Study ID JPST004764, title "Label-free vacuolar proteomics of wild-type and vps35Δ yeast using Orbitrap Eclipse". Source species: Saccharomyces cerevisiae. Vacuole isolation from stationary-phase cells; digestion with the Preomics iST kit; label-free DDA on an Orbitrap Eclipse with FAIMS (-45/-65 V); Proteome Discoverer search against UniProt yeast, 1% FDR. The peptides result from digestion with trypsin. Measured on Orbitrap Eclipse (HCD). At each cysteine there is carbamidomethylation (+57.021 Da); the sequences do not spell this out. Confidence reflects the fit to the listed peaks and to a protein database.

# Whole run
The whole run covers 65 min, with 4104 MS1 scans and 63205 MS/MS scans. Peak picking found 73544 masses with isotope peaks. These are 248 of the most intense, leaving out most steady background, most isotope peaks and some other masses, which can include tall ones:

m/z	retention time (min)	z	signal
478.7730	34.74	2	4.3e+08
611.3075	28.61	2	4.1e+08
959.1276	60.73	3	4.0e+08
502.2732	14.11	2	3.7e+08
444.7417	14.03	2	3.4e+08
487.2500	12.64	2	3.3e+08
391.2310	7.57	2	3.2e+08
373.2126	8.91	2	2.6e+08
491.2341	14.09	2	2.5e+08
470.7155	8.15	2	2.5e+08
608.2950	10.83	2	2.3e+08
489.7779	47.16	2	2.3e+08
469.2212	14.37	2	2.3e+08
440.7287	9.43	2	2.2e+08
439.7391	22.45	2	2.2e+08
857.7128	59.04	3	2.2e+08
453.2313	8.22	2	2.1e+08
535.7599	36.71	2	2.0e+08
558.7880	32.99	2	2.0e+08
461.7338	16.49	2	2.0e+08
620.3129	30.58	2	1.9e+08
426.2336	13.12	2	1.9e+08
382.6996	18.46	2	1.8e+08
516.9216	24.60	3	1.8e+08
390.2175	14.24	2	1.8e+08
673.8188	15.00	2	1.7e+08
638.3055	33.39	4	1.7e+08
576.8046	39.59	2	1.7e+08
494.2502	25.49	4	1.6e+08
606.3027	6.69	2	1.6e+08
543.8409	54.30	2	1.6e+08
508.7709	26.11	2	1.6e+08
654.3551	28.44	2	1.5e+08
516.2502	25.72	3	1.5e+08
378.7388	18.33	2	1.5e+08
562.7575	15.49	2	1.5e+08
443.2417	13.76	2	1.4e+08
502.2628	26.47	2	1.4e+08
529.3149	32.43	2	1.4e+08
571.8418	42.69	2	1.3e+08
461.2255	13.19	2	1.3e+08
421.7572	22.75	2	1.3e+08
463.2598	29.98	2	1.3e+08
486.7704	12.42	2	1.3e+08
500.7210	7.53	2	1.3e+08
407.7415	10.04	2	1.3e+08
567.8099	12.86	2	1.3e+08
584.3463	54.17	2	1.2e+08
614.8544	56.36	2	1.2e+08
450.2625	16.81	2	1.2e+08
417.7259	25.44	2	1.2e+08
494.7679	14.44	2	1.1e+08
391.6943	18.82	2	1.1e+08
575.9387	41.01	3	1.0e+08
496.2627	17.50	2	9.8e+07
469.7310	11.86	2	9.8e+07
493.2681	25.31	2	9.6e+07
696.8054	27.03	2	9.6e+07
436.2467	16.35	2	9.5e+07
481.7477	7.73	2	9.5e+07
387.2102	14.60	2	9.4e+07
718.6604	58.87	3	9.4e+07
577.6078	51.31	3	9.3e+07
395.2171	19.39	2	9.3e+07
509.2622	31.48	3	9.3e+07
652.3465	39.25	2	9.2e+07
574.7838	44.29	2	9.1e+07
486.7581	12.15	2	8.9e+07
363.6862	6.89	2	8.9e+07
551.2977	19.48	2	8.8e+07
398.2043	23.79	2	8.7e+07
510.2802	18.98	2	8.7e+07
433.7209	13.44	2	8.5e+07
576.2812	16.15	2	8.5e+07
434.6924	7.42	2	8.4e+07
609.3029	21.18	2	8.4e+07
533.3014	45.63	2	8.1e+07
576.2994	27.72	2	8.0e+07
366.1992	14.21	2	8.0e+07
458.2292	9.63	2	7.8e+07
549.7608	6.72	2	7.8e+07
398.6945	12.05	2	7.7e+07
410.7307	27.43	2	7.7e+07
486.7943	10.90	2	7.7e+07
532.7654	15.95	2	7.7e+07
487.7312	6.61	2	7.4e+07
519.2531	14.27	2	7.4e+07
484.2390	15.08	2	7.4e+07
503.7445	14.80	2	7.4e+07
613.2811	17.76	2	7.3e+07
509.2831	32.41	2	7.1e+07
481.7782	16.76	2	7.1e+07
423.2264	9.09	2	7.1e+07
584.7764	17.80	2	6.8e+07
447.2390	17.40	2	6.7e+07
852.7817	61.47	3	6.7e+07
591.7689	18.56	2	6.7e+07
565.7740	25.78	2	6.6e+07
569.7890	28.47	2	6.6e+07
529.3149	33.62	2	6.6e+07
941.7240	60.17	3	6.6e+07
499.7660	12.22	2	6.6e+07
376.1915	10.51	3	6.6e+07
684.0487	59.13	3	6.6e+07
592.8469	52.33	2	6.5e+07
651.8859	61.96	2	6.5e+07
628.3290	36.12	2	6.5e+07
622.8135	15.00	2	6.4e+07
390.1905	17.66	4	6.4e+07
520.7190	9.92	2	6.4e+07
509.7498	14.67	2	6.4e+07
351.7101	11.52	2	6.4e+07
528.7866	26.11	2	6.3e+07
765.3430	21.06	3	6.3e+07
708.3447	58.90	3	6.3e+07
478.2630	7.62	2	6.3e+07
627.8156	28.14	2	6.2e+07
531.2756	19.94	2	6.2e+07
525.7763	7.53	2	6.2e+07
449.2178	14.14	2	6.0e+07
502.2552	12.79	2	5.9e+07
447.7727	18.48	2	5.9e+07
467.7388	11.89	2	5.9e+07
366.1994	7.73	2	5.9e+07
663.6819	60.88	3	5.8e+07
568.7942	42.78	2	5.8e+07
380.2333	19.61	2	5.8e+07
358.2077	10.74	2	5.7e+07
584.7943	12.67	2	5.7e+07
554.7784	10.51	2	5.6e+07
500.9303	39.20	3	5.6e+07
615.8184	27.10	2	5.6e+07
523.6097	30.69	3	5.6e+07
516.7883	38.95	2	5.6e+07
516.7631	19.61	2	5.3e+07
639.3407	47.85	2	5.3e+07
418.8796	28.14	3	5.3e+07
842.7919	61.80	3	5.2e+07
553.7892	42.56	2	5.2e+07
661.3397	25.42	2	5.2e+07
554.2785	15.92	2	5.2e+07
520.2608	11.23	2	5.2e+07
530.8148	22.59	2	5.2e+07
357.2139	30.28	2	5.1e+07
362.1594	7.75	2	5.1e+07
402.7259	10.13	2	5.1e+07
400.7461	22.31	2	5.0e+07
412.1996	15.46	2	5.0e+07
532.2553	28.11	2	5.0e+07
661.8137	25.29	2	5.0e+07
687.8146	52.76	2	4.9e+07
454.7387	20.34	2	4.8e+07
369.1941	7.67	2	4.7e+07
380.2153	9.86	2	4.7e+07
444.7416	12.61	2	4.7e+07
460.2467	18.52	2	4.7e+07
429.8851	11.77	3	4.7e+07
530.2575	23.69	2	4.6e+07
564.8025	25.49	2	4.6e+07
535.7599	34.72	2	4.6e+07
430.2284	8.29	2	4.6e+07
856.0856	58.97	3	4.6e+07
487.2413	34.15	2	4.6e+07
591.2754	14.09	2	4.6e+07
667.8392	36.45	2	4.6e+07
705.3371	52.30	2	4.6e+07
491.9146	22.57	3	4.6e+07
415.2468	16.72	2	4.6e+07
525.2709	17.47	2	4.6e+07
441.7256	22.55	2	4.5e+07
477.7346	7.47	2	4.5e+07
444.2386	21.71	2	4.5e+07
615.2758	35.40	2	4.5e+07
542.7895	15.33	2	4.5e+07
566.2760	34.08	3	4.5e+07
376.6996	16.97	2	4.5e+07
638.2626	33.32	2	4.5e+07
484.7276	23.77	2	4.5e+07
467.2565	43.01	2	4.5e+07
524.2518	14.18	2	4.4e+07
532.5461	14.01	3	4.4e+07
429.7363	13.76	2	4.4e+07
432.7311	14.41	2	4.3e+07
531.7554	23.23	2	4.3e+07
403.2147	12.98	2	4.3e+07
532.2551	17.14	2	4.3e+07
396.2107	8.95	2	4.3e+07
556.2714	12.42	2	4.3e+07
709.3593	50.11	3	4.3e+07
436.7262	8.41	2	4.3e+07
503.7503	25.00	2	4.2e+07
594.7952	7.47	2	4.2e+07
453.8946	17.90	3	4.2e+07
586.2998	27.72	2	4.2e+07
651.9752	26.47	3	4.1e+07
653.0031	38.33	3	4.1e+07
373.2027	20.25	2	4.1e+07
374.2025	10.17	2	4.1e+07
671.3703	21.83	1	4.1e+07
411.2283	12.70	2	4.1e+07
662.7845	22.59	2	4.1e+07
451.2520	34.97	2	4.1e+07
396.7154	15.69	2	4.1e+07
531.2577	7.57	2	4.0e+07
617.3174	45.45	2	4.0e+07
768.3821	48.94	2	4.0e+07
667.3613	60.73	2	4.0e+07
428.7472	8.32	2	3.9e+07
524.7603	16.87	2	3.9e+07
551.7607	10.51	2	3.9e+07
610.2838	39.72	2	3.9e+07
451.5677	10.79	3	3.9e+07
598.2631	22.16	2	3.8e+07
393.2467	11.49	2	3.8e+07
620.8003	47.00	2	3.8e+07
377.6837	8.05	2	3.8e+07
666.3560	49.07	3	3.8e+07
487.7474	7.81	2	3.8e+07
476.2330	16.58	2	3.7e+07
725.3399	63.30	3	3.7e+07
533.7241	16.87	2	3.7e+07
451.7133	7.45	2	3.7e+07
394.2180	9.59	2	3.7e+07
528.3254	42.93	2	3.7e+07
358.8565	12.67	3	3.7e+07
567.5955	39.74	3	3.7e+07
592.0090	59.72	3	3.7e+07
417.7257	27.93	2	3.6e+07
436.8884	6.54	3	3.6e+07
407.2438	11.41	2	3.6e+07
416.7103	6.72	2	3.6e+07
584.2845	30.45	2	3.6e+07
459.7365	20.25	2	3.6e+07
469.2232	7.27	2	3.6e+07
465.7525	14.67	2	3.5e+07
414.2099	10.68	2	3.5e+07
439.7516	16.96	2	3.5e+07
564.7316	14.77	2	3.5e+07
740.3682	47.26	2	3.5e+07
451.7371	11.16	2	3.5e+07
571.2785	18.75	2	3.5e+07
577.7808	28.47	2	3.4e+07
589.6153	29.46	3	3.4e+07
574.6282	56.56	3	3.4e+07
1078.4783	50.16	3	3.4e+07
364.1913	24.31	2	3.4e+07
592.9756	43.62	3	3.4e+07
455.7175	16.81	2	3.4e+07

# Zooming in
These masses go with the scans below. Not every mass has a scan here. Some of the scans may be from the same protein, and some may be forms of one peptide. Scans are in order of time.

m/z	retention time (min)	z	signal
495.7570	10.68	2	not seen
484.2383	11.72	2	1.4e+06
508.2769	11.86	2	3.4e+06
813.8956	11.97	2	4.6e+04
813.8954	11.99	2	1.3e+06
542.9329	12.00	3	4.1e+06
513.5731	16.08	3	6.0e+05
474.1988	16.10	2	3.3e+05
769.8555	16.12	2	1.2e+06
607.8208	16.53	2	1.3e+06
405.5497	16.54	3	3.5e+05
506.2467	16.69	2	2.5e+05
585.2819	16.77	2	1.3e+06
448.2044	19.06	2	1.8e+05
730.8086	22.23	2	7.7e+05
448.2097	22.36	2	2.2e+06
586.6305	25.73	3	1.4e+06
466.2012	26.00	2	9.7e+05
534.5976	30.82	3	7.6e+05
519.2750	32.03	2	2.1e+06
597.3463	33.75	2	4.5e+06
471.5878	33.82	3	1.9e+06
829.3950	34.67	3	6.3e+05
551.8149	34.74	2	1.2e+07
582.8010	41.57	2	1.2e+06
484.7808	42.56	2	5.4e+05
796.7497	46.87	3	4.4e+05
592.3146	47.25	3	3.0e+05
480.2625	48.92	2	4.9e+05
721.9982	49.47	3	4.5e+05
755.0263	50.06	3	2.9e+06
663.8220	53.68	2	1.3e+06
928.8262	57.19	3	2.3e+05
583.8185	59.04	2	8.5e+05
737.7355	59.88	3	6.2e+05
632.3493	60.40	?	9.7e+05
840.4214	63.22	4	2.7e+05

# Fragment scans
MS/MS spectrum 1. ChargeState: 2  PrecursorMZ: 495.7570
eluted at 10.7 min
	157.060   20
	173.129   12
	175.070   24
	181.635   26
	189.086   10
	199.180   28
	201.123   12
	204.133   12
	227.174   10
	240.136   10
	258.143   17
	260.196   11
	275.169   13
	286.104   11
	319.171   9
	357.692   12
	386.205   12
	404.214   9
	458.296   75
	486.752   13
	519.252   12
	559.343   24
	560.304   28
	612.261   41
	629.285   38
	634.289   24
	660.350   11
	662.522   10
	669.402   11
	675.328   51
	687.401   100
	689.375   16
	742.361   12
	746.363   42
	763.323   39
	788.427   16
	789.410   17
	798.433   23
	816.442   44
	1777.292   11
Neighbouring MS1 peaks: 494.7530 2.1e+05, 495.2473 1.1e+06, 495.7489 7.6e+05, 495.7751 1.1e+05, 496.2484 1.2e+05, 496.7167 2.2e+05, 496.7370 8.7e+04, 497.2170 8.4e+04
Identified fragments: y7 687.401 | y4 458.296 | y8 816.442 | b7-H2O 612.261 | y5 559.343 | b2 175.070 | y8-H2O 798.433 | b2-H2O 157.060 | prec-H2O++ 486.752 | b3-H2O 286.104 | y2 260.196
Likeliest peptide: SSEGATPTIK
Confidence: secure, 99%

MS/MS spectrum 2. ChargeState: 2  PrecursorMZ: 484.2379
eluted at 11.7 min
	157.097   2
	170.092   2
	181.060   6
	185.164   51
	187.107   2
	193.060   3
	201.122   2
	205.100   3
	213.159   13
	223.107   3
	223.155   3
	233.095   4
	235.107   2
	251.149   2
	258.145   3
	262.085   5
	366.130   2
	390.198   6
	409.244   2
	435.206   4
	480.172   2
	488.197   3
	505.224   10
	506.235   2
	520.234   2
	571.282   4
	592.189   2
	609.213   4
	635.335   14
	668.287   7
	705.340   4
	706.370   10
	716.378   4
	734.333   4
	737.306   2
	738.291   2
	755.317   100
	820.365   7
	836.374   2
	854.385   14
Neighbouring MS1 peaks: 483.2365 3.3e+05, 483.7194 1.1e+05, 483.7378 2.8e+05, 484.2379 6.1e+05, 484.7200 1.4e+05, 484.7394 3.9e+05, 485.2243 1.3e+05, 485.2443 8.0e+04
Identified fragments: y6 755.317 | a2 185.164 | y7 854.385 | b2 213.159 | y4 505.224 | y5 668.287 | y3 390.198 | y2-H2O 258.145 | y4-NH3 488.197 | y7-H2O 836.374 | y6-NH3 738.291 | internal SYDN 480.172 | y6-H2O 737.306 | internal VS 187.107 | internal SYD 366.130
Likeliest peptide: LVSYDNEK
Confidence: secure, 99%

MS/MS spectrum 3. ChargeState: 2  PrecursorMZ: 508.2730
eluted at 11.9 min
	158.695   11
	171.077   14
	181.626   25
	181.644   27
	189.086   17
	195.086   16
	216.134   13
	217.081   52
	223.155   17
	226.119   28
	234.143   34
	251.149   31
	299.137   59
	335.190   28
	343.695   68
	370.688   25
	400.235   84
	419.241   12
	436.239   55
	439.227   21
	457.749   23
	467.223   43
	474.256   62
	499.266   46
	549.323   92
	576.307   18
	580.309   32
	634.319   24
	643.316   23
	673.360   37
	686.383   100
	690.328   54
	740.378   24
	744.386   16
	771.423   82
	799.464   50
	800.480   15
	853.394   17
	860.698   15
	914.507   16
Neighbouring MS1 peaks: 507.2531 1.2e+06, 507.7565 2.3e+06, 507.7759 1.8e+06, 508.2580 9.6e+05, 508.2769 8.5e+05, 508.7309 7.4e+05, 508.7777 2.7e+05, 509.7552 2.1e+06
Identified fragments: y6 686.383 | y5 549.323 | y7++ 400.235 | y6++ 343.695 | y4 436.239 | b2 217.081 | y7 799.464 | prec-H2O++ 499.266 | b4 467.223 | y2 234.143 | b5 580.309 | internal LH 251.149 | y3 335.190 | y8++ 457.749 | a4 439.227 | a2 189.086 | internal LH-CO 223.155 | y2-H2O 216.134
Likeliest peptide: TDLHITTSK
Confidence: secure, 99%

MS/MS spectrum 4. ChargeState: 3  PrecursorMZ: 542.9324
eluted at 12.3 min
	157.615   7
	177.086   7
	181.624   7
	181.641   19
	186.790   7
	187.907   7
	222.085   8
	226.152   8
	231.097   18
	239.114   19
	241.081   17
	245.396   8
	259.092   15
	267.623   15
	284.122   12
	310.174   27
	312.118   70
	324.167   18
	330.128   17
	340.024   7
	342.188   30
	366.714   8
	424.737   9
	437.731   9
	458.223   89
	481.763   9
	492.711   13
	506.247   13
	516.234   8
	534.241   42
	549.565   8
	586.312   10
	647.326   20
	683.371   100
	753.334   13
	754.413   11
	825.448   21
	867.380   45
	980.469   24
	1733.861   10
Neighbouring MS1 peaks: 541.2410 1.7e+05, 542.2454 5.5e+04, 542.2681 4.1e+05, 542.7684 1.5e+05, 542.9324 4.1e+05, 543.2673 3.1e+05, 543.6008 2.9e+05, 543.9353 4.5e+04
Identified fragments: y7 867.380 | b5 534.241 | y2 310.174 | y8 980.469 | b6 647.326 | b2 239.114 | b6++ 324.167 | b5++ 267.623 | a5 506.247 | y6 753.334 | b8++ 437.731 | b5-H2O 516.234
Likeliest peptide: THASHIINAQEDYK
Confidence: probable, 90%

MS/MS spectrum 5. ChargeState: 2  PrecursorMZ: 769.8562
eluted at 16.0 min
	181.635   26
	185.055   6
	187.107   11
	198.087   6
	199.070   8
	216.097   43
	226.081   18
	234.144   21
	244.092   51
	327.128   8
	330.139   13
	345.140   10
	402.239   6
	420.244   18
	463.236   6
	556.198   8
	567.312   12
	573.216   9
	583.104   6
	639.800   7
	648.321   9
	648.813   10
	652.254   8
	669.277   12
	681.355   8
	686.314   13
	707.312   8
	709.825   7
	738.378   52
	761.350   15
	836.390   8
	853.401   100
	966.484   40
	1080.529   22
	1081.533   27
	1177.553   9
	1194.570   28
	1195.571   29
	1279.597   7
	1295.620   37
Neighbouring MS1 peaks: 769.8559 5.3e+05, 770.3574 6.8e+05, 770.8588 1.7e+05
Identified fragments: y8 853.401 | y9 966.484 | y10 isotope 1081.533 | y10 1080.529 | b3 330.139 | b6 686.314 | b6-NH3 669.277 | internal SQE 345.140 | internal SQE-H2O 327.128 | b5-NH3 556.198 | b2-NH3 185.055
Likeliest peptide: NSQENLGNSDLGYK
Confidence: probable, 90%

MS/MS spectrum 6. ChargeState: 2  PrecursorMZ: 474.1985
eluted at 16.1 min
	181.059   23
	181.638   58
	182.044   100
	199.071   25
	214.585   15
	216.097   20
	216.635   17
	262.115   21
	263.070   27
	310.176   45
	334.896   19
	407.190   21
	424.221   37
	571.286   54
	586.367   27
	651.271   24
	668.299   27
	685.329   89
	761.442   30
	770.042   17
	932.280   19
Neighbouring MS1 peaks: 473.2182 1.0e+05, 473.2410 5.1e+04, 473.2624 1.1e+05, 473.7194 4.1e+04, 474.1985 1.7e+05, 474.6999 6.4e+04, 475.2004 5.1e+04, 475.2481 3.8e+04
Identified fragments: y5 685.329 | y4 571.286 | y2 310.176 | y3 424.221 | b2 263.070 | y5-NH3 668.299 | b2-CH4SO 199.071 | y3-NH3 407.190
Likeliest peptide: DM(ox)NFNYK
Confidence: secure, 99%

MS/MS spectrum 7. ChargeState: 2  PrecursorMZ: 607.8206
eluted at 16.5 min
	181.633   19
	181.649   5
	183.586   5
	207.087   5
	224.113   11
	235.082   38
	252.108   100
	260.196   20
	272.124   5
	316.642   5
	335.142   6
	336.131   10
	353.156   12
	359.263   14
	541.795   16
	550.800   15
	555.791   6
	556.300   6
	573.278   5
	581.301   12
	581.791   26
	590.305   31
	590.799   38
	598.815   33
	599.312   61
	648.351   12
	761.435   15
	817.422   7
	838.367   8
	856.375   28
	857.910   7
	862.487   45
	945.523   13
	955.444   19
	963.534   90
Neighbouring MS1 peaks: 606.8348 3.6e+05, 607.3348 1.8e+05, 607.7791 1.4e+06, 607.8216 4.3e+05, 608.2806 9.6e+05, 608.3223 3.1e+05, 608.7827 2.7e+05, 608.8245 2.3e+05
Identified fragments: b2 252.108 | y9 963.534 | prec-NH3++ 599.312 | y8 862.487 | b2-NH3 235.082 | prec-H2O++ 598.815 | b8 856.375 | y2 260.196 | b9 955.444 | y10-H2O++ 541.795 | y10++ 550.800 | y7 761.435 | y3 359.263 | y9-H2O 945.523 | y6 648.351 | b3 353.156 | a2 224.113 | b3-NH3 336.131 | b8-H2O 838.367 | b3-H2O 335.142
Likeliest peptide: NHTTLSSDVLK
Confidence: secure, 99%

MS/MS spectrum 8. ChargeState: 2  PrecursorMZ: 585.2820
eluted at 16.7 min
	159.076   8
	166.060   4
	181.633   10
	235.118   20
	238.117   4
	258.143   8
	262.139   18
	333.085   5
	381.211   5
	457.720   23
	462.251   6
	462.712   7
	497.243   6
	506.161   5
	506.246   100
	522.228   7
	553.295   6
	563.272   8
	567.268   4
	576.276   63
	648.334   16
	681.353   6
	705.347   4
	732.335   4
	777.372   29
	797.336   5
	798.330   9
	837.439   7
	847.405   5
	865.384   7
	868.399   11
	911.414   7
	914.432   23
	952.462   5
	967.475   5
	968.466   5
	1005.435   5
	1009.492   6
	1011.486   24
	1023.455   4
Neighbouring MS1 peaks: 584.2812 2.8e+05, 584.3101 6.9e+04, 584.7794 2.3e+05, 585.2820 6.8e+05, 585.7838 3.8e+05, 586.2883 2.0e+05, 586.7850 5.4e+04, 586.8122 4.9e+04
Identified fragments: y8++ 506.246 | prec-H2O++ 576.276 | y6 777.372 | y8 1011.486 | y7++ 457.720 | y7 914.432 | internal PH 235.118 | y2 262.139 | y5 648.334 | b2 159.076 | b5 522.228 | y8-H2O++ 497.243 | y4 462.251 | b9-H2O 1005.435 | b3-H2O 238.117 | b9 1023.455
Likeliest peptide: GTPHEWSIDK
Confidence: secure, 99%
Apparently also in the isolation window: CGDGVQATSFK, 2+, precursor 585.26. Ions: b3 333.085 | y3 381.211 | y5 553.295 | y6 681.353 | y8 837.439 | y10 1009.492

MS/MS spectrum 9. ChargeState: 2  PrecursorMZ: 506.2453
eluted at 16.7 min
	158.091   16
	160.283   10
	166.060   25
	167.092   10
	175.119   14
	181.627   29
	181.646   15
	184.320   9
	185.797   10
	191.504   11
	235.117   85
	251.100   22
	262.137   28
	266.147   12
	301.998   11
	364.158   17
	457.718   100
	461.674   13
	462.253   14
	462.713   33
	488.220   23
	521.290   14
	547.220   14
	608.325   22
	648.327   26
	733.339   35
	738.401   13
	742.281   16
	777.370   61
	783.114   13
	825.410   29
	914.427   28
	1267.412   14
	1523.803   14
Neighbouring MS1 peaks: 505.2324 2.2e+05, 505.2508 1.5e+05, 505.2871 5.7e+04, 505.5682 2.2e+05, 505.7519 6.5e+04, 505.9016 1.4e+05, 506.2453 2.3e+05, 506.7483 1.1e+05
Against scan 8, the neutral mass is about 158.07 Da lighter. Recurring here: scan 8's y2, y4, y5, y6, y7 and y7++. Moved by the same mass: scan 8's b5 to 364.158 (b3 here).
Identified fragments: y7++ 457.718 | b2 235.117 | y6 777.370 | y7 914.427 | y2 262.137 | y5 648.327 | b3 364.158 | y4 462.253
Likeliest peptide: PHEWSIDK
Confidence: secure, 99%

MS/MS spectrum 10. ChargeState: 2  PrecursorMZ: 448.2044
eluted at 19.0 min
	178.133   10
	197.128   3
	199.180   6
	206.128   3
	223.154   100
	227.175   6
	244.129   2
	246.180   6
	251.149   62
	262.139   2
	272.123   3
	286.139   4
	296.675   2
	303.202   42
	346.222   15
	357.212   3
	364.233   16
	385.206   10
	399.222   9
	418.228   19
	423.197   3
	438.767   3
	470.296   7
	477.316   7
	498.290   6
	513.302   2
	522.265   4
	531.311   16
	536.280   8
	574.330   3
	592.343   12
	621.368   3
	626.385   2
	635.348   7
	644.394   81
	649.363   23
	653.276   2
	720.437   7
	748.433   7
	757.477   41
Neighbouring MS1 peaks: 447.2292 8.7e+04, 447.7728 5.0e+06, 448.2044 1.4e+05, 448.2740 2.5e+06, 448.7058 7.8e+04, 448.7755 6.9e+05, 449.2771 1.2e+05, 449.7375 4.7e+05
Identified fragments: y2-H2O 244.129 | y2 262.139 | y5 653.276
Likeliest peptide: ELEDFDK
Confidence: probable, 90%
Apparently also in the isolation window: HIIIDGVK, 2+, precursor 447.77. Ions: y2 246.180 | b2 251.149 | y3 303.202 | b3 364.233 | y4 418.228 | b4 477.316 | y5 531.311 | b5 592.343 | y6 644.394 | b6 649.363 | b7 748.433 | y7 757.477

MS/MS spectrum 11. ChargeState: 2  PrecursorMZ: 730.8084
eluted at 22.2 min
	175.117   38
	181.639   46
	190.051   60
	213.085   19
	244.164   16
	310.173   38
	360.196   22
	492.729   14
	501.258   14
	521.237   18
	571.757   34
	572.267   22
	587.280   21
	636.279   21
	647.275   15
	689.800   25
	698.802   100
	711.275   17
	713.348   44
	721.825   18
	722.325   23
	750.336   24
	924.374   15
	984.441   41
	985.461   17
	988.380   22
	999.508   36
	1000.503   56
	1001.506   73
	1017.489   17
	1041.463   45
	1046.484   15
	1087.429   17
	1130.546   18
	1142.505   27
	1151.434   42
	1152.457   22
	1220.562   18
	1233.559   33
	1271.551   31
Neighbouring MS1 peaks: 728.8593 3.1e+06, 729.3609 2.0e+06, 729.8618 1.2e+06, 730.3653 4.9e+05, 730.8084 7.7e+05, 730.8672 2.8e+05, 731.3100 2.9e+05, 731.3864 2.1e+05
Identified fragments: prec-CH4SO++ 698.802 | b1 190.051 | y8 1041.463 | b9 1151.434 | y7 984.441 | y2 310.173 | y9++ 571.757 | y10 1271.551 | y9 1142.505 | y5 750.336 | b8 988.380 | y4 587.280 | y10++ 636.279 | y8++ 521.237 | b6 711.275 | b9-CH4SO 1087.429 | b6-CH4SO 647.275 | b8-CH4SO 924.374 | y7++ 492.729
Likeliest peptide: (ac)-M(ox)ETGPHYNYYK
Confidence: secure, 99%

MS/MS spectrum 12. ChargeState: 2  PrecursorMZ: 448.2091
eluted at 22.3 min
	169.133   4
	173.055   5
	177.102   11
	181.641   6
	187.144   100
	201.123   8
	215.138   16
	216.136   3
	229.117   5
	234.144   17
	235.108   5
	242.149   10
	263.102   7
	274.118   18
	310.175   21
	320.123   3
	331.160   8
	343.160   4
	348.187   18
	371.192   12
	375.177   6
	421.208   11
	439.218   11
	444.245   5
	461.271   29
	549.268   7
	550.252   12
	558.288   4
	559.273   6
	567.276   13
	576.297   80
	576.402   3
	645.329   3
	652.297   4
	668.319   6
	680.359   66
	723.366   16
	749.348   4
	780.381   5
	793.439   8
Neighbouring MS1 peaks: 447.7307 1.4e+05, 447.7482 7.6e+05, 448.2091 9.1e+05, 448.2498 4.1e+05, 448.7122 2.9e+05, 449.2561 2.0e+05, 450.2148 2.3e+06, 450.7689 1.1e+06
Identified fragments: y5 576.297 | y4 461.271 | y3 348.187 | y2 234.144 | y6 723.366 | y3-NH3 331.160 | y5-NH3 559.273 | b2 173.055 | y4-NH3 444.245 | y7 780.381 | internal DLN 343.160 | y5-H2O 558.288 | b3 320.123 | y2-H2O 216.136
Likeliest peptide: DGFDLNSK
Confidence: secure, 99%
Apparently also in the isolation window: TLLQEYK, 2+, precursor 447.75. Ions: b2 215.138 | y2 310.175 | y3 439.218 | y4 567.276 | y5 680.359 | y6 793.439

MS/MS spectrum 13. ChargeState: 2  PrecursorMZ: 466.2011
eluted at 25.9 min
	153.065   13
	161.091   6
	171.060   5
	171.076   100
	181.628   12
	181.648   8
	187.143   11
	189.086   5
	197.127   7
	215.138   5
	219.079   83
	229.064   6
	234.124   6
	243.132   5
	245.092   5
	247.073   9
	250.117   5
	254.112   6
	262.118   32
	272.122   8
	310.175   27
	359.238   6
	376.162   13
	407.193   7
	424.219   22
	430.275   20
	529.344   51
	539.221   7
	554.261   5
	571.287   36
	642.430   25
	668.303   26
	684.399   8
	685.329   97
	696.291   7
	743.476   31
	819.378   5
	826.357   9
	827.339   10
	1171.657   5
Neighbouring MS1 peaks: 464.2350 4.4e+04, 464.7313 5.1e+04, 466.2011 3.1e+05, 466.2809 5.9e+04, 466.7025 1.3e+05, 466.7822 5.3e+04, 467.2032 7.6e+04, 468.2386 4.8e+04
Against scan 6, this peptide measures about 15.99 Da lighter. Shared peaks include scan 6's y2, y3, y4 and y5. Moved by the same mass: that scan's b2 to 247.073.
Identified fragments: y5 685.329 | a2 219.079 | y4 571.287 | internal NF 262.118 | y2 310.175 | y5-NH3 668.303 | y3 424.219 | internal NFN 376.162 | b2 247.073 | internal NFNY 539.221 | y3-NH3 407.193 | internal NF-CO 234.124 | b2-H2O 229.064 | y4-NH3 554.261
Likeliest peptide: DMNFNYK
Confidence: secure, 98%
Apparently also in the isolation window: TSTIVALAR, 2+, precursor 466.28. Ions: b2 189.086 | y3 359.238 | y4 430.275 | y5 529.344 | y6 642.430 | y7 743.476

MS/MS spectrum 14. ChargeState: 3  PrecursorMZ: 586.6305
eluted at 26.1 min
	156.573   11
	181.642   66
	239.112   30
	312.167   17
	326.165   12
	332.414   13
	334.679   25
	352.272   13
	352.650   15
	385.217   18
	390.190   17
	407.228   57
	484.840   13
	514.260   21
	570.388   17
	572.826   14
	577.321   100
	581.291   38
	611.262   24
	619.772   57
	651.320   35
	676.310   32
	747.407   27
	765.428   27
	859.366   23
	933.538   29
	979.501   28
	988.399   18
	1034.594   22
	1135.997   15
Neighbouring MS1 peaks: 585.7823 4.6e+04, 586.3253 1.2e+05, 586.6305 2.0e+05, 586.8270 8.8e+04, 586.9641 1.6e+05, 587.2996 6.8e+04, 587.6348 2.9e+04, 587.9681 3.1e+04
Identified fragments: b10++ 619.772 | b5 651.320 | b11++ 676.310 | y8 979.501 | b10-NH3++ 611.262 | b4 514.260 | b3 385.217 | b6++ 390.190 | b5++ 326.165
Likeliest peptide: RIDEHQTENDLFIK
Confidence: probable, 90%

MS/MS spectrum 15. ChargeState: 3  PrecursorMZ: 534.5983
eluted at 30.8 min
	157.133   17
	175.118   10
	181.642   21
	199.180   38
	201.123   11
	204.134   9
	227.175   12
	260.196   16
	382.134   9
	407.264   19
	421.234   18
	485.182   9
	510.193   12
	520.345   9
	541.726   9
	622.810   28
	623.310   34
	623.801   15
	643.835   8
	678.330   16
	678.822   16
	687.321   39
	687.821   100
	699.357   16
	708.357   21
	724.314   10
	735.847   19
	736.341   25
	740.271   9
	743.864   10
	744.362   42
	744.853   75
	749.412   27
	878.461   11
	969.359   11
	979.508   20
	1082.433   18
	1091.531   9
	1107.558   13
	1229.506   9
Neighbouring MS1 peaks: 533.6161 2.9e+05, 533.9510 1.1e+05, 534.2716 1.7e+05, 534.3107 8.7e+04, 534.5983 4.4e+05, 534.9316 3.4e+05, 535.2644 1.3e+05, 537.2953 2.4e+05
Identified fragments: y12++ 744.853 | y11++ 687.321 | y10++ isotope 623.310 | y10++ 622.810 | y6 749.412 | y12-NH3++ 736.341 | y8 979.508 | y3 407.264 | y12-H2O++ 735.847 | b9 1082.433 | y11-NH3++ 678.822 | y2 260.196 | y11-H2O++ 678.330 | y9 1107.558 | internal DEHQ 510.193 | a2 201.123 | y7 878.461 | b6 724.314 | y4 520.345 | internal DEH 382.134 | y3++ 204.134 | b9++ 541.726
Likeliest peptide: IDEHQTENDLFIK
Confidence: secure, 99%

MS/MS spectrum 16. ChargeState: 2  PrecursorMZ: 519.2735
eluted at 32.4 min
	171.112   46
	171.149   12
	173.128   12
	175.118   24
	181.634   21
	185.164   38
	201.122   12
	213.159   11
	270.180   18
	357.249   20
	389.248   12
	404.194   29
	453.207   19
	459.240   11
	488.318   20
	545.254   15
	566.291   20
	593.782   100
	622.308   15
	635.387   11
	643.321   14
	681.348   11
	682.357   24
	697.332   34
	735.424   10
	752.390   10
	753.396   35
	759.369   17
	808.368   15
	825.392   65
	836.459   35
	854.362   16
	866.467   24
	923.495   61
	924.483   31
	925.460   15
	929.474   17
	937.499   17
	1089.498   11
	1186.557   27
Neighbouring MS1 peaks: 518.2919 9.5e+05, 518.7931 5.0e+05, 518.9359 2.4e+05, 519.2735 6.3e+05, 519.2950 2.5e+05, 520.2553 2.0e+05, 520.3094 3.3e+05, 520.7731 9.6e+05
Identified fragments: y6 825.392 | a2 185.164 | y5 697.332 | y6-H2O++ 404.194 | y1 175.118 | y4 566.291 | y3 453.207 | y6-NH3 808.368 | b2 213.159
Likeliest peptide: LVQMLYDR
Confidence: secure, 99%
Apparently also in the isolation window: VAVVPCGLHYFHR, 3+, precursor 518.94. Ions: b2 171.112 | b3 270.180 | y4 622.308 | y5 759.369 | y7 929.474 | y8 1089.498 | y9 1186.557

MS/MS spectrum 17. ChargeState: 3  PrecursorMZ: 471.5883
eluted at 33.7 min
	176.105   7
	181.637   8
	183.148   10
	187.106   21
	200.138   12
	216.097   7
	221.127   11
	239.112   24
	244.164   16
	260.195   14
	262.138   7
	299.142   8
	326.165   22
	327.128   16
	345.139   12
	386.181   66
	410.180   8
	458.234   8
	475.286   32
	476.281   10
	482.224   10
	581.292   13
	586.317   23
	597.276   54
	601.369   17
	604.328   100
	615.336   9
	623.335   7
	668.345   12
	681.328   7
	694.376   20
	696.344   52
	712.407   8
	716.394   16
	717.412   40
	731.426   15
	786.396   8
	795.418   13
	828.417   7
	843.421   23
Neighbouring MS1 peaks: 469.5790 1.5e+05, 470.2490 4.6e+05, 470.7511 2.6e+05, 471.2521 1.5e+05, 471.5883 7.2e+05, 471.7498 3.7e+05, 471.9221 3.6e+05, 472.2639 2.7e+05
Identified fragments: y5 604.328 | b3 386.181 | b5 597.276 | b6 696.344 | y6 717.412 | y4 475.286 | b2 239.112 | y5-H2O 586.317 | internal ESQ-H2O 327.128 | y2 260.195 | a6 668.345 | internal ESQ 345.139 | b5++ 299.142 | internal SQ 216.097
Likeliest peptide: THFPNVIESQLK
Confidence: secure, 99%
Apparently also in the isolation window: FTLVGYDK, 2+, precursor 471.75. Ions: y2 262.138 | y4 482.224 | y5 581.292 | y6 694.376 | y7 795.418

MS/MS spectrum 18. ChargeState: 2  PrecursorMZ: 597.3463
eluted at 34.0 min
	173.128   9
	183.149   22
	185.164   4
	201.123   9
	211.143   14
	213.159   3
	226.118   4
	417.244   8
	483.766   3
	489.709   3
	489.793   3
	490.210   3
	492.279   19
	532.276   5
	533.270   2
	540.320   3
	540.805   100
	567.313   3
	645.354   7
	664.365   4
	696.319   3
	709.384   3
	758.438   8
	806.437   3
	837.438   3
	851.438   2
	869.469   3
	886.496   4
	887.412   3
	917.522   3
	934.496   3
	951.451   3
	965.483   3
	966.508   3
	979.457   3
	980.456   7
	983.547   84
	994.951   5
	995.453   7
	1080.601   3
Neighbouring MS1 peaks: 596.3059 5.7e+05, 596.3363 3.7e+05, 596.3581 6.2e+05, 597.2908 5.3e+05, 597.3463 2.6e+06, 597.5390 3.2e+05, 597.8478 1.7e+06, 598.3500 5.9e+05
Identified fragments: y10++ 540.805 | y9 983.547 | a2 183.149 | y9++ 492.279 | b2 211.143 | y4 417.244 | y7 758.438 | y6 645.354 | y5 532.276 | y8 886.496 | internal PPQLLD 664.365 | internal PQ 226.118 | y8-NH3 869.469 | internal PQLLD 567.313 | y10 1080.601 | y9-NH3++ 483.766
Likeliest peptide: LPPQLLDAAQK
Confidence: secure, 99%

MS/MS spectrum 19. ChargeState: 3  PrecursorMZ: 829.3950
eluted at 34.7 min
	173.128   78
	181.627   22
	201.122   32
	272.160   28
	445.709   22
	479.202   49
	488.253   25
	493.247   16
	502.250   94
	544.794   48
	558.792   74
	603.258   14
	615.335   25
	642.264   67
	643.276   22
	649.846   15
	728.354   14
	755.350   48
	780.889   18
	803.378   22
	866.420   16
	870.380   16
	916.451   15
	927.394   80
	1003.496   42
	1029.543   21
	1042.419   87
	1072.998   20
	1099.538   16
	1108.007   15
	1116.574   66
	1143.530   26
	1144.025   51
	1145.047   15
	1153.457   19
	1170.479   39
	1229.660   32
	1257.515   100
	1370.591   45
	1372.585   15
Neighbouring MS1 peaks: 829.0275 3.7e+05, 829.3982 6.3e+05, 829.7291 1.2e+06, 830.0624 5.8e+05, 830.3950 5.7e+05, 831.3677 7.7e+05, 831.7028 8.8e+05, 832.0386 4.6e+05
Identified fragments: y11 1257.515 | b10++ 502.250 | y9 1042.419 | y8 927.394 | a2 173.128 | b11++ 558.792 | y5 642.264 | b11 1116.574 | y21++ isotope 1144.025 | y4 479.202 | y6 755.350 | y12 1370.591 | b10 1003.496 | y10 1170.479 | b2 201.122 | b12 1229.660 | b3 272.160 | y21++ 1143.530 | b12++ 615.335 | b9++ 445.709 | b8 803.378 | y10-NH3 1153.457 | y7 870.380 | b10-H2O++ 493.247 | b17++ 866.420 | b13-H2O++ 649.846 | y20++ 1108.007
Likeliest peptide: SIAAGEHHSLILSQDGDLYSCGR
Confidence: secure, 99%

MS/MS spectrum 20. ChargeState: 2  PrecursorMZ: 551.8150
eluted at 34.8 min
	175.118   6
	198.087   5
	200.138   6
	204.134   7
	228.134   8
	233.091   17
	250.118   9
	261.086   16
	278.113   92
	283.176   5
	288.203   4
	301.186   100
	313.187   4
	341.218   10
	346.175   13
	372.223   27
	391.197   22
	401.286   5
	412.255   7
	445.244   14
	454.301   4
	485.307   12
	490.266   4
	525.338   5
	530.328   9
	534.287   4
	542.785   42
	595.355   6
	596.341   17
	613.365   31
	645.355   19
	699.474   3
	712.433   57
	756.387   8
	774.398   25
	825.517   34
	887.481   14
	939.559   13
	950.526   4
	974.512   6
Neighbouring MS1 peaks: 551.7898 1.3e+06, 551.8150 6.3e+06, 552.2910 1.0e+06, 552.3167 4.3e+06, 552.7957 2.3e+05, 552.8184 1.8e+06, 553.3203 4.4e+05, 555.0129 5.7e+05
Identified fragments: y3 301.186 | b2 278.113 | y7 712.433 | y8 825.517 | y6 613.365 | y4 372.223 | b3 391.197 | y6-NH3 596.341 | b2-NH3 261.086 | y9 939.559 | y5 485.307 | internal IVQ 341.218 | a2 250.118 | internal NI 228.134 | y2 204.134 | internal VQLA 412.255 | internal NI-CO 200.138 | y3-H2O 283.176 | internal IVQL 454.301 | internal QLA 313.187 | b4 490.266
Likeliest peptide: YNIVQLAPGK
Confidence: secure, 99%
Apparently also in the isolation window: QSIEDELIR, 2+, precursor 551.79. Ions: y1 175.118 | y2 288.203 | y3 401.286 | y4 530.328 | y5 645.355 | y6 774.398 | y7 887.481 | y8 974.512

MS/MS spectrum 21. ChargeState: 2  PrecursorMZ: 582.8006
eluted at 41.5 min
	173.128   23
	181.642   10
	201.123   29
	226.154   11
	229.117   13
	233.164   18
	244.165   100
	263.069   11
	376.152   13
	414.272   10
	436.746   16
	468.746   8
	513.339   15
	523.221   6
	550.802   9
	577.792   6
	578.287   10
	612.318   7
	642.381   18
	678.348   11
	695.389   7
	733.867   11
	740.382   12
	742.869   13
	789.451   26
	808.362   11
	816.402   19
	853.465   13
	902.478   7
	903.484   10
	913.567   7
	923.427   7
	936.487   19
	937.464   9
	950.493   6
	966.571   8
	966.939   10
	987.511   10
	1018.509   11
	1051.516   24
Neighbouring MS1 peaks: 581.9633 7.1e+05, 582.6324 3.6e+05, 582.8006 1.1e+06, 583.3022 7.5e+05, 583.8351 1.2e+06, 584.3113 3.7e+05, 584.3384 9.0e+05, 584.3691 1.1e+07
Identified fragments: y2 244.165 | a2 201.123 | y7 789.451 | y9 1051.516 | y8 936.487 | y6 642.381 | y8-CH4SO++ 436.746 | y5 513.339 | b3 376.152 | b2 229.117 | b7 808.362 | y2-H2O 226.154 | internal DM(ox) 263.069 | y9-CH4SO 987.511 | y4 414.272 | prec-CH4SO++ 550.802 | y8++ 468.746 | b4 523.221
Likeliest peptide: LDM(ox)FEVGIPK
Confidence: secure, 99%

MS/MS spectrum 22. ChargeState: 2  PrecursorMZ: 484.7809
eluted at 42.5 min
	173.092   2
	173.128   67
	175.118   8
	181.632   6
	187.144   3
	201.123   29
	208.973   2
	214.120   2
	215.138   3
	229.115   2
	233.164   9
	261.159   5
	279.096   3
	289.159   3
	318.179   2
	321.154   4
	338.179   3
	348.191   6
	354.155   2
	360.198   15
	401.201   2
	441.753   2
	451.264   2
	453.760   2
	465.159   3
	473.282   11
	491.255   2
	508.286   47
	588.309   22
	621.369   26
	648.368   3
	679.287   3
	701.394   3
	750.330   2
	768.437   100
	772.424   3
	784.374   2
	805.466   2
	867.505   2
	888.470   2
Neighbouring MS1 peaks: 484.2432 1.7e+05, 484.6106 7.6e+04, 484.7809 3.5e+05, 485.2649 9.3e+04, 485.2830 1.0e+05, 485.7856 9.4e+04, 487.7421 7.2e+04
Identified fragments: y6 768.437 | a2 173.128 | y4 508.286 | b2 201.123 | y5 621.369 | internal FL-CO 233.164 | y1 175.118 | b3 348.191 | internal FL 261.159 | y2-NH3 321.154 | y2 338.179 | y3 451.264 | y7 867.505 | internal FLG 318.179 | y4-NH3 491.255
Likeliest peptide: TVFLGIYR
Confidence: secure, 99%

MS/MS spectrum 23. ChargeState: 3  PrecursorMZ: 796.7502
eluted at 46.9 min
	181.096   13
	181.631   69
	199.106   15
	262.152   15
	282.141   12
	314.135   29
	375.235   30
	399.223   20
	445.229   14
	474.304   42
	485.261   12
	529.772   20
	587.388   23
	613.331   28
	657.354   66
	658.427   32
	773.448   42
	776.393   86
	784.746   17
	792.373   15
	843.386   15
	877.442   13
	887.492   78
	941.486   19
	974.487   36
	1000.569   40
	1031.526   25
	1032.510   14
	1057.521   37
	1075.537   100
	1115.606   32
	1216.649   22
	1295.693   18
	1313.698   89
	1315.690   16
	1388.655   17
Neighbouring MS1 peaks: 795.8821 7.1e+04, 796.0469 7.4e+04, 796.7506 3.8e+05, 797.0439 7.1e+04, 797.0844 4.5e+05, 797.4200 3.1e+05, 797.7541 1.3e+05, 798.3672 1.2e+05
Identified fragments: b9 1075.537 | y12 1313.698 | b6 776.393 | y8 887.492 | y12++ 657.354 | y7 773.448 | y4 474.304 | y9 1000.569 | b9-H2O 1057.521 | b8 974.487 | y10 1115.606 | y6 658.427 | y3 375.235 | internal PTD 314.135 | b5 613.331 | y5 587.388 | y11 1216.649 | internal DALV 399.223 | y12-H2O 1295.693 | b12 1388.655 | y2 262.152 | internal PT 199.106 | internal PT-H2O 181.096
Likeliest peptide: IVREDYPTTPTDINDALVISR
Confidence: secure, 99%

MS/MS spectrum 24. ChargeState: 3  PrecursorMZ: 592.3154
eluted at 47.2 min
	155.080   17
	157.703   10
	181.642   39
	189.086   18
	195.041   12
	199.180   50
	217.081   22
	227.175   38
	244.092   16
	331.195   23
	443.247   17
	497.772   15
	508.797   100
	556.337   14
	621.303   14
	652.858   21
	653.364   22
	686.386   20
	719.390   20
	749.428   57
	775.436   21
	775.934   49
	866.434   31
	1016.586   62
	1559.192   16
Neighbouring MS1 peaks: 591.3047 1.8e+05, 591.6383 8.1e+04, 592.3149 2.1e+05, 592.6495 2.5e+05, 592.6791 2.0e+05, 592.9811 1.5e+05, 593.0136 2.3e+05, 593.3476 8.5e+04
Identified fragments: y10++ 508.797 | y10 1016.586 | y7 749.428 | y3 331.195 | b2 217.081 | a2 189.086
Likeliest peptide: DTDQLSVPGLPHLAPSK
Confidence: probable, 90%

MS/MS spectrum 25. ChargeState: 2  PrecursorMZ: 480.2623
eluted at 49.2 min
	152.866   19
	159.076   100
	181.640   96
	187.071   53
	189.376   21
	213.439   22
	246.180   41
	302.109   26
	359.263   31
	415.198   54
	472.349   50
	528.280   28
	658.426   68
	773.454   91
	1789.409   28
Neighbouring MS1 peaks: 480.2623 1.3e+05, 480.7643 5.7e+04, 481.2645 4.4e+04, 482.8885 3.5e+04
Identified fragments: a2 159.076 | y6 773.454 | y5 658.426 | internal DWL 415.198 | b2 187.071 | y4 472.349 | y2 246.180 | y3 359.263 | internal DWLL 528.280
Likeliest peptide: DADWLLVK
Confidence: secure, 99%

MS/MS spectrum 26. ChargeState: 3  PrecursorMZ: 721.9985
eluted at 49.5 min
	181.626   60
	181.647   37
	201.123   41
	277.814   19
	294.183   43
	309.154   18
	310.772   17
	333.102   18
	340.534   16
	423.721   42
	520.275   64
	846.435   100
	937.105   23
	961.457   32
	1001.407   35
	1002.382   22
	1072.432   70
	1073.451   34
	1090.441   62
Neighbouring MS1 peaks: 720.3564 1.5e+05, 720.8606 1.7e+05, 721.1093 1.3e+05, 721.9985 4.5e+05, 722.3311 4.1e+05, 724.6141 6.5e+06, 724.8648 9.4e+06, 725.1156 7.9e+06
Identified fragments: y7 846.435 | b9-H2O 1072.432 | y4 520.275 | b9 1090.441 | y2 294.183 | y7++ 423.721 | a2 201.123 | b8-H2O 1001.407 | y8 961.457
Likeliest peptide: EVFEDHDFAIDPTQPEFK
Confidence: probable, 90%

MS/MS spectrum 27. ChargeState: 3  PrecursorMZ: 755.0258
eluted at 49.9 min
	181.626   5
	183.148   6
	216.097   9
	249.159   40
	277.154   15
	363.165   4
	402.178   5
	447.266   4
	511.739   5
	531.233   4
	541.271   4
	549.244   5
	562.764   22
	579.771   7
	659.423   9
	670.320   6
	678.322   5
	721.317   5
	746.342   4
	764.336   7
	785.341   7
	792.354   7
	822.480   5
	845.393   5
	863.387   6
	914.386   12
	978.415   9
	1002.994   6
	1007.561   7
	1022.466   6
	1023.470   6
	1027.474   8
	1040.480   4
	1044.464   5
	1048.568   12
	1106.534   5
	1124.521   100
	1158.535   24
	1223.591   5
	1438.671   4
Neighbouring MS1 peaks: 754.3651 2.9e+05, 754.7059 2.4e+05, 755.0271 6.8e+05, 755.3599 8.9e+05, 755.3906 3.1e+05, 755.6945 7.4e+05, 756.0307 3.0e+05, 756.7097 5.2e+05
Identified fragments: y10 1124.521 | a2 249.159 | y10++ 562.764 | b2 277.154 | y8 914.386 | internal SQ 216.097 | y9 1027.474 | y7 785.341 | b8-NH3 1023.470 | b8-H2O 1022.466 | y6 670.320 | internal SQWF 549.244 | internal SQW 402.178 | y11 1223.591 | internal PIEDEH 721.317 | b5 678.322 | b8 1040.480 | internal FNT 363.165 | y13 1438.671 | y5 541.271
Likeliest peptide: YISQWFNTVPIEDEHAADK
Confidence: secure, 99%

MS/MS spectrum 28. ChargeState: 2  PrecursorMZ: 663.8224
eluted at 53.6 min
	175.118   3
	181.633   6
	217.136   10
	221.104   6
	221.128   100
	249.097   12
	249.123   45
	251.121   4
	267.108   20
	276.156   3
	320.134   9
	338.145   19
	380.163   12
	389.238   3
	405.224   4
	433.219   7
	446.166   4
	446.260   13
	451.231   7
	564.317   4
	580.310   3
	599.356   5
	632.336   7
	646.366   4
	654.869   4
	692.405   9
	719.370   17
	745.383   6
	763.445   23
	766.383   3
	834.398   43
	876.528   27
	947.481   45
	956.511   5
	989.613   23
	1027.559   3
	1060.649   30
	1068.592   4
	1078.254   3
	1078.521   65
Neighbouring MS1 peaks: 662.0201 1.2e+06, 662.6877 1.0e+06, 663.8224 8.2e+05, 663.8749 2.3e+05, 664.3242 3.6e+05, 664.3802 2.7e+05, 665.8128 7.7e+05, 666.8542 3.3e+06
Identified fragments: a2 221.128 | y9 1078.521 | b2 249.123 | y8 947.481 | y7 834.398 | y6 719.370 | y4 446.260 | b3 380.163 | y5 632.336 | internal DSWG 446.166 | y2 276.156 | y3 389.238
Likeliest peptide: TFMIDSWGIEK
Confidence: secure, 99%

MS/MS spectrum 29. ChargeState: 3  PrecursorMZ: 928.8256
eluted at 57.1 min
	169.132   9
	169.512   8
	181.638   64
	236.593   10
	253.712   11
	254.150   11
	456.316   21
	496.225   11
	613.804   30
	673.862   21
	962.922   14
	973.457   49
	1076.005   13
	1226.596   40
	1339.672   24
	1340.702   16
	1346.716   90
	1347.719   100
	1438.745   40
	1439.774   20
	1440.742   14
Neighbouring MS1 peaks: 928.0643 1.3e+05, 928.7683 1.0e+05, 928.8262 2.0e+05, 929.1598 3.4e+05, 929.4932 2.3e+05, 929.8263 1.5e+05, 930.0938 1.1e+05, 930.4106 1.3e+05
Identified fragments: y12 isotope 1347.719 | y12 1346.716 | b9 973.457 | b14 1438.745 | b12 1226.596 | b12++ 613.804 | b13 1339.672 | y12++ 673.862 | y4 456.316 | internal PVG 254.150
Likeliest peptide: RVIGSDSEEPVGLVPSTYIEEAPVLK
Confidence: uncertain, 60%
Not ruled out: something unlisted (uncertain, 40%)

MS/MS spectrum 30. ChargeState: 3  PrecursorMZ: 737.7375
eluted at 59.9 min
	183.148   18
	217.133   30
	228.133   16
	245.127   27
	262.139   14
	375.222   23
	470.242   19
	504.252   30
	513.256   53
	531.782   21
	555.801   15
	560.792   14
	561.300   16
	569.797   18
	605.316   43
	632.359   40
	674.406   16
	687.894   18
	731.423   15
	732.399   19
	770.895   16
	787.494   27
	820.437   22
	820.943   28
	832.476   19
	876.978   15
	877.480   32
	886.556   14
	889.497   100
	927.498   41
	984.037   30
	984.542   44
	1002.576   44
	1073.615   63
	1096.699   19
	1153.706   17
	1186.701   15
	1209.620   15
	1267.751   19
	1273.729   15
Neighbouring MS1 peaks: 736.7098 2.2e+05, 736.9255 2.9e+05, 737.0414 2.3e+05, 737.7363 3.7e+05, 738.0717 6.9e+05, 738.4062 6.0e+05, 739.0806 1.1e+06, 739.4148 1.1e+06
Identified fragments: y9 889.497 | y11 1073.615 | b10++ 513.256 | y10 1002.576 | y20++ isotope 984.542 | b12++ 605.316 | y19++ 927.498 | y6 632.359 | b10-H2O++ 504.252 | a2 217.133 | y20++ 984.037 | y17++ isotope 820.943 | b2 245.127 | y3 375.222 | y17++ 820.437 | y8 832.476 | b11++ 569.797 | internal LGG 228.133 | b12 1209.620 | y18++ 876.978 | y7 731.423 | y13 1273.729 | y12 1186.701 | b11-H2O++ 560.792 | y2 262.139
Likeliest peptide: FPLTLGGDHSIAIGTVSAVLDK
Confidence: secure, 99%

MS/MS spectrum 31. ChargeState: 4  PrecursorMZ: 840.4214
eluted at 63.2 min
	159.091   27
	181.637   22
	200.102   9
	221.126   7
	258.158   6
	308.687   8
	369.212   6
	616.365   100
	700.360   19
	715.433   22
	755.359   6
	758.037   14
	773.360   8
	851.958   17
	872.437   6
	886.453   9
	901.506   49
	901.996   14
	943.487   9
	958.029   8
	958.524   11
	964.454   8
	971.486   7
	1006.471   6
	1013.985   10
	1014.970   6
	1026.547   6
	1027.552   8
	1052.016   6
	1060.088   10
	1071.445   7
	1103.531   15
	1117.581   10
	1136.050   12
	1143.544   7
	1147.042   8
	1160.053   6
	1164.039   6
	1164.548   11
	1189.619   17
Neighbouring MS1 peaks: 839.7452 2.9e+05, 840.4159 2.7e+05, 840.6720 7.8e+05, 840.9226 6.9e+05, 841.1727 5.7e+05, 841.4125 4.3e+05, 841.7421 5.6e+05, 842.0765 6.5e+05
Identified fragments: y6 616.365 | y8 901.506 | W immonium 159.091 | y7 715.433 | b21-NH3++ 1164.548 | b8 886.453 | y6++ 308.687 | b7 773.360 | b10 1143.544 | internal PGTI 369.212 | b21-H2O++ 1164.039 | b7-H2O 755.359 | y19++ 1052.016
Likeliest peptide: VSQTEDLIEQLYGDSHAIEESIWVPGTITK
Confidence: uncertain, 60%
Not ruled out: something unlisted (uncertain, 40%)

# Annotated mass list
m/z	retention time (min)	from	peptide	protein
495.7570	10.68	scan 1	SSEGATPTIK	JIP4
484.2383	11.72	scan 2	LVSYDNEK	SLA1
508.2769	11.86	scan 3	TDLHITTSK	VPS33
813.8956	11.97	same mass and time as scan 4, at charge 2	THASHIINAQEDYK	SRM1
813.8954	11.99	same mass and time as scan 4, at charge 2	THASHIINAQEDYK	SRM1
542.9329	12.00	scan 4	THASHIINAQEDYK	SRM1
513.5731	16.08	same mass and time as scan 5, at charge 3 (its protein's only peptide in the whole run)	NSQENLGNSDLGYK	MAL11 (rests on one peptide)
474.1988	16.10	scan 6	DM(ox)NFNYK	VPS33
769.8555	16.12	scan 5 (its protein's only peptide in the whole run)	NSQENLGNSDLGYK	MAL11 (rests on one peptide)
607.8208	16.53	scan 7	NHTTLSSDVLK	VPS33
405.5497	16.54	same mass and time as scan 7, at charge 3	NHTTLSSDVLK	VPS33
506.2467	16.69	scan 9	PHEWSIDK	SLA1
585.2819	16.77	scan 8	GTPHEWSIDK	SLA1
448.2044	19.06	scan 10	ELEDFDK	ESF1
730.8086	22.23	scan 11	(ac)-M(ox)ETGPHYNYYK	CAR1
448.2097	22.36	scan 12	DGFDLNSK	VPS33
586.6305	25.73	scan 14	RIDEHQTENDLFIK	VPS33
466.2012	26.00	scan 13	DMNFNYK	VPS33
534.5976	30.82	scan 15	IDEHQTENDLFIK	VPS33
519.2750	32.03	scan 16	LVQMLYDR	VPS33
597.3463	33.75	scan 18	LPPQLLDAAQK	VPS33
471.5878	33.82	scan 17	THFPNVIESQLK	VPS33
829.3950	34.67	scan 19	SIAAGEHHSLILSQDGDLYSCGR	SRM1
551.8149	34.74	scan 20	YNIVQLAPGK	SRM1
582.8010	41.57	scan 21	LDM(ox)FEVGIPK	SRM1
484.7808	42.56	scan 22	TVFLGIYR	SLA1
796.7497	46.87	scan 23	IVREDYPTTPTDINDALVISR	JIP4
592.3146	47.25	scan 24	DTDQLSVPGLPHLAPSK	JIP4
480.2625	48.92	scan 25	DADWLLVK	SLA1
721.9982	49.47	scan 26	EVFEDHDFAIDPTQPEFK	ESF1
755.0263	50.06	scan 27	YISQWFNTVPIEDEHAADK	VPS33
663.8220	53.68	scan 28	TFMIDSWGIEK	VPS33
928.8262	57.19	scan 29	RVIGSDSEEPVGLVPSTYIEEAPVLK (uncertain)	SLA1, if the peptide is right
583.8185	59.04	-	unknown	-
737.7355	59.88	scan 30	FPLTLGGDHSIAIGTVSAVLDK	CAR1
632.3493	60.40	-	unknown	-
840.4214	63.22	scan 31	VSQTEDLIEQLYGDSHAIEESIWVPGTITK (uncertain)	VPS33, if the peptide is right

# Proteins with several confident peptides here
- Scans 1, 23 and 24: 3 peptides of Uncharacterized protein JIP4 (JIP4, Q03361). These scans cover residues 168-188, 229-238 and 770-786 of its 876 residues.
- Scans 2, 8, 9, 22 and 25: 5 peptides of Actin cytoskeleton-regulatory complex protein SLA1 (SLA1, P32790). These scans cover residues 2-9, 105-112 and 285-302 of its 1244 residues. Scan 29 may belong here too.
- Scans 3, 6, 7, 12, 13, 14, 15, 16, 17, 18, 27 and 28: 11 peptides of Vacuolar protein sorting-associated protein 33 (VPS33, P20795). These scans cover residues 95-105, 135-142, 144-155, 247-260, 315-321, 383-393, 465-475, 495-503, 513-531 and 556-563 of its 691 residues. Scan 31 may belong here too.
- Scans 4, 19, 20 and 21: 4 peptides of Guanine nucleotide exchange factor SRM1 (SRM1, P21827). These scans cover residues 24-37, 221-230 and 334-366 of its 482 residues.
- Scans 10 and 26: 2 peptides of Pre-rRNA-processing protein ESF1 (ESF1, Q06344). These scans cover residues 68-74 and 552-569 of its 628 residues.
- Scans 11 and 30: 2 peptides of Arginase (CAR1, P00812). These scans cover residues 1-11 and 115-136 of its 333 residues.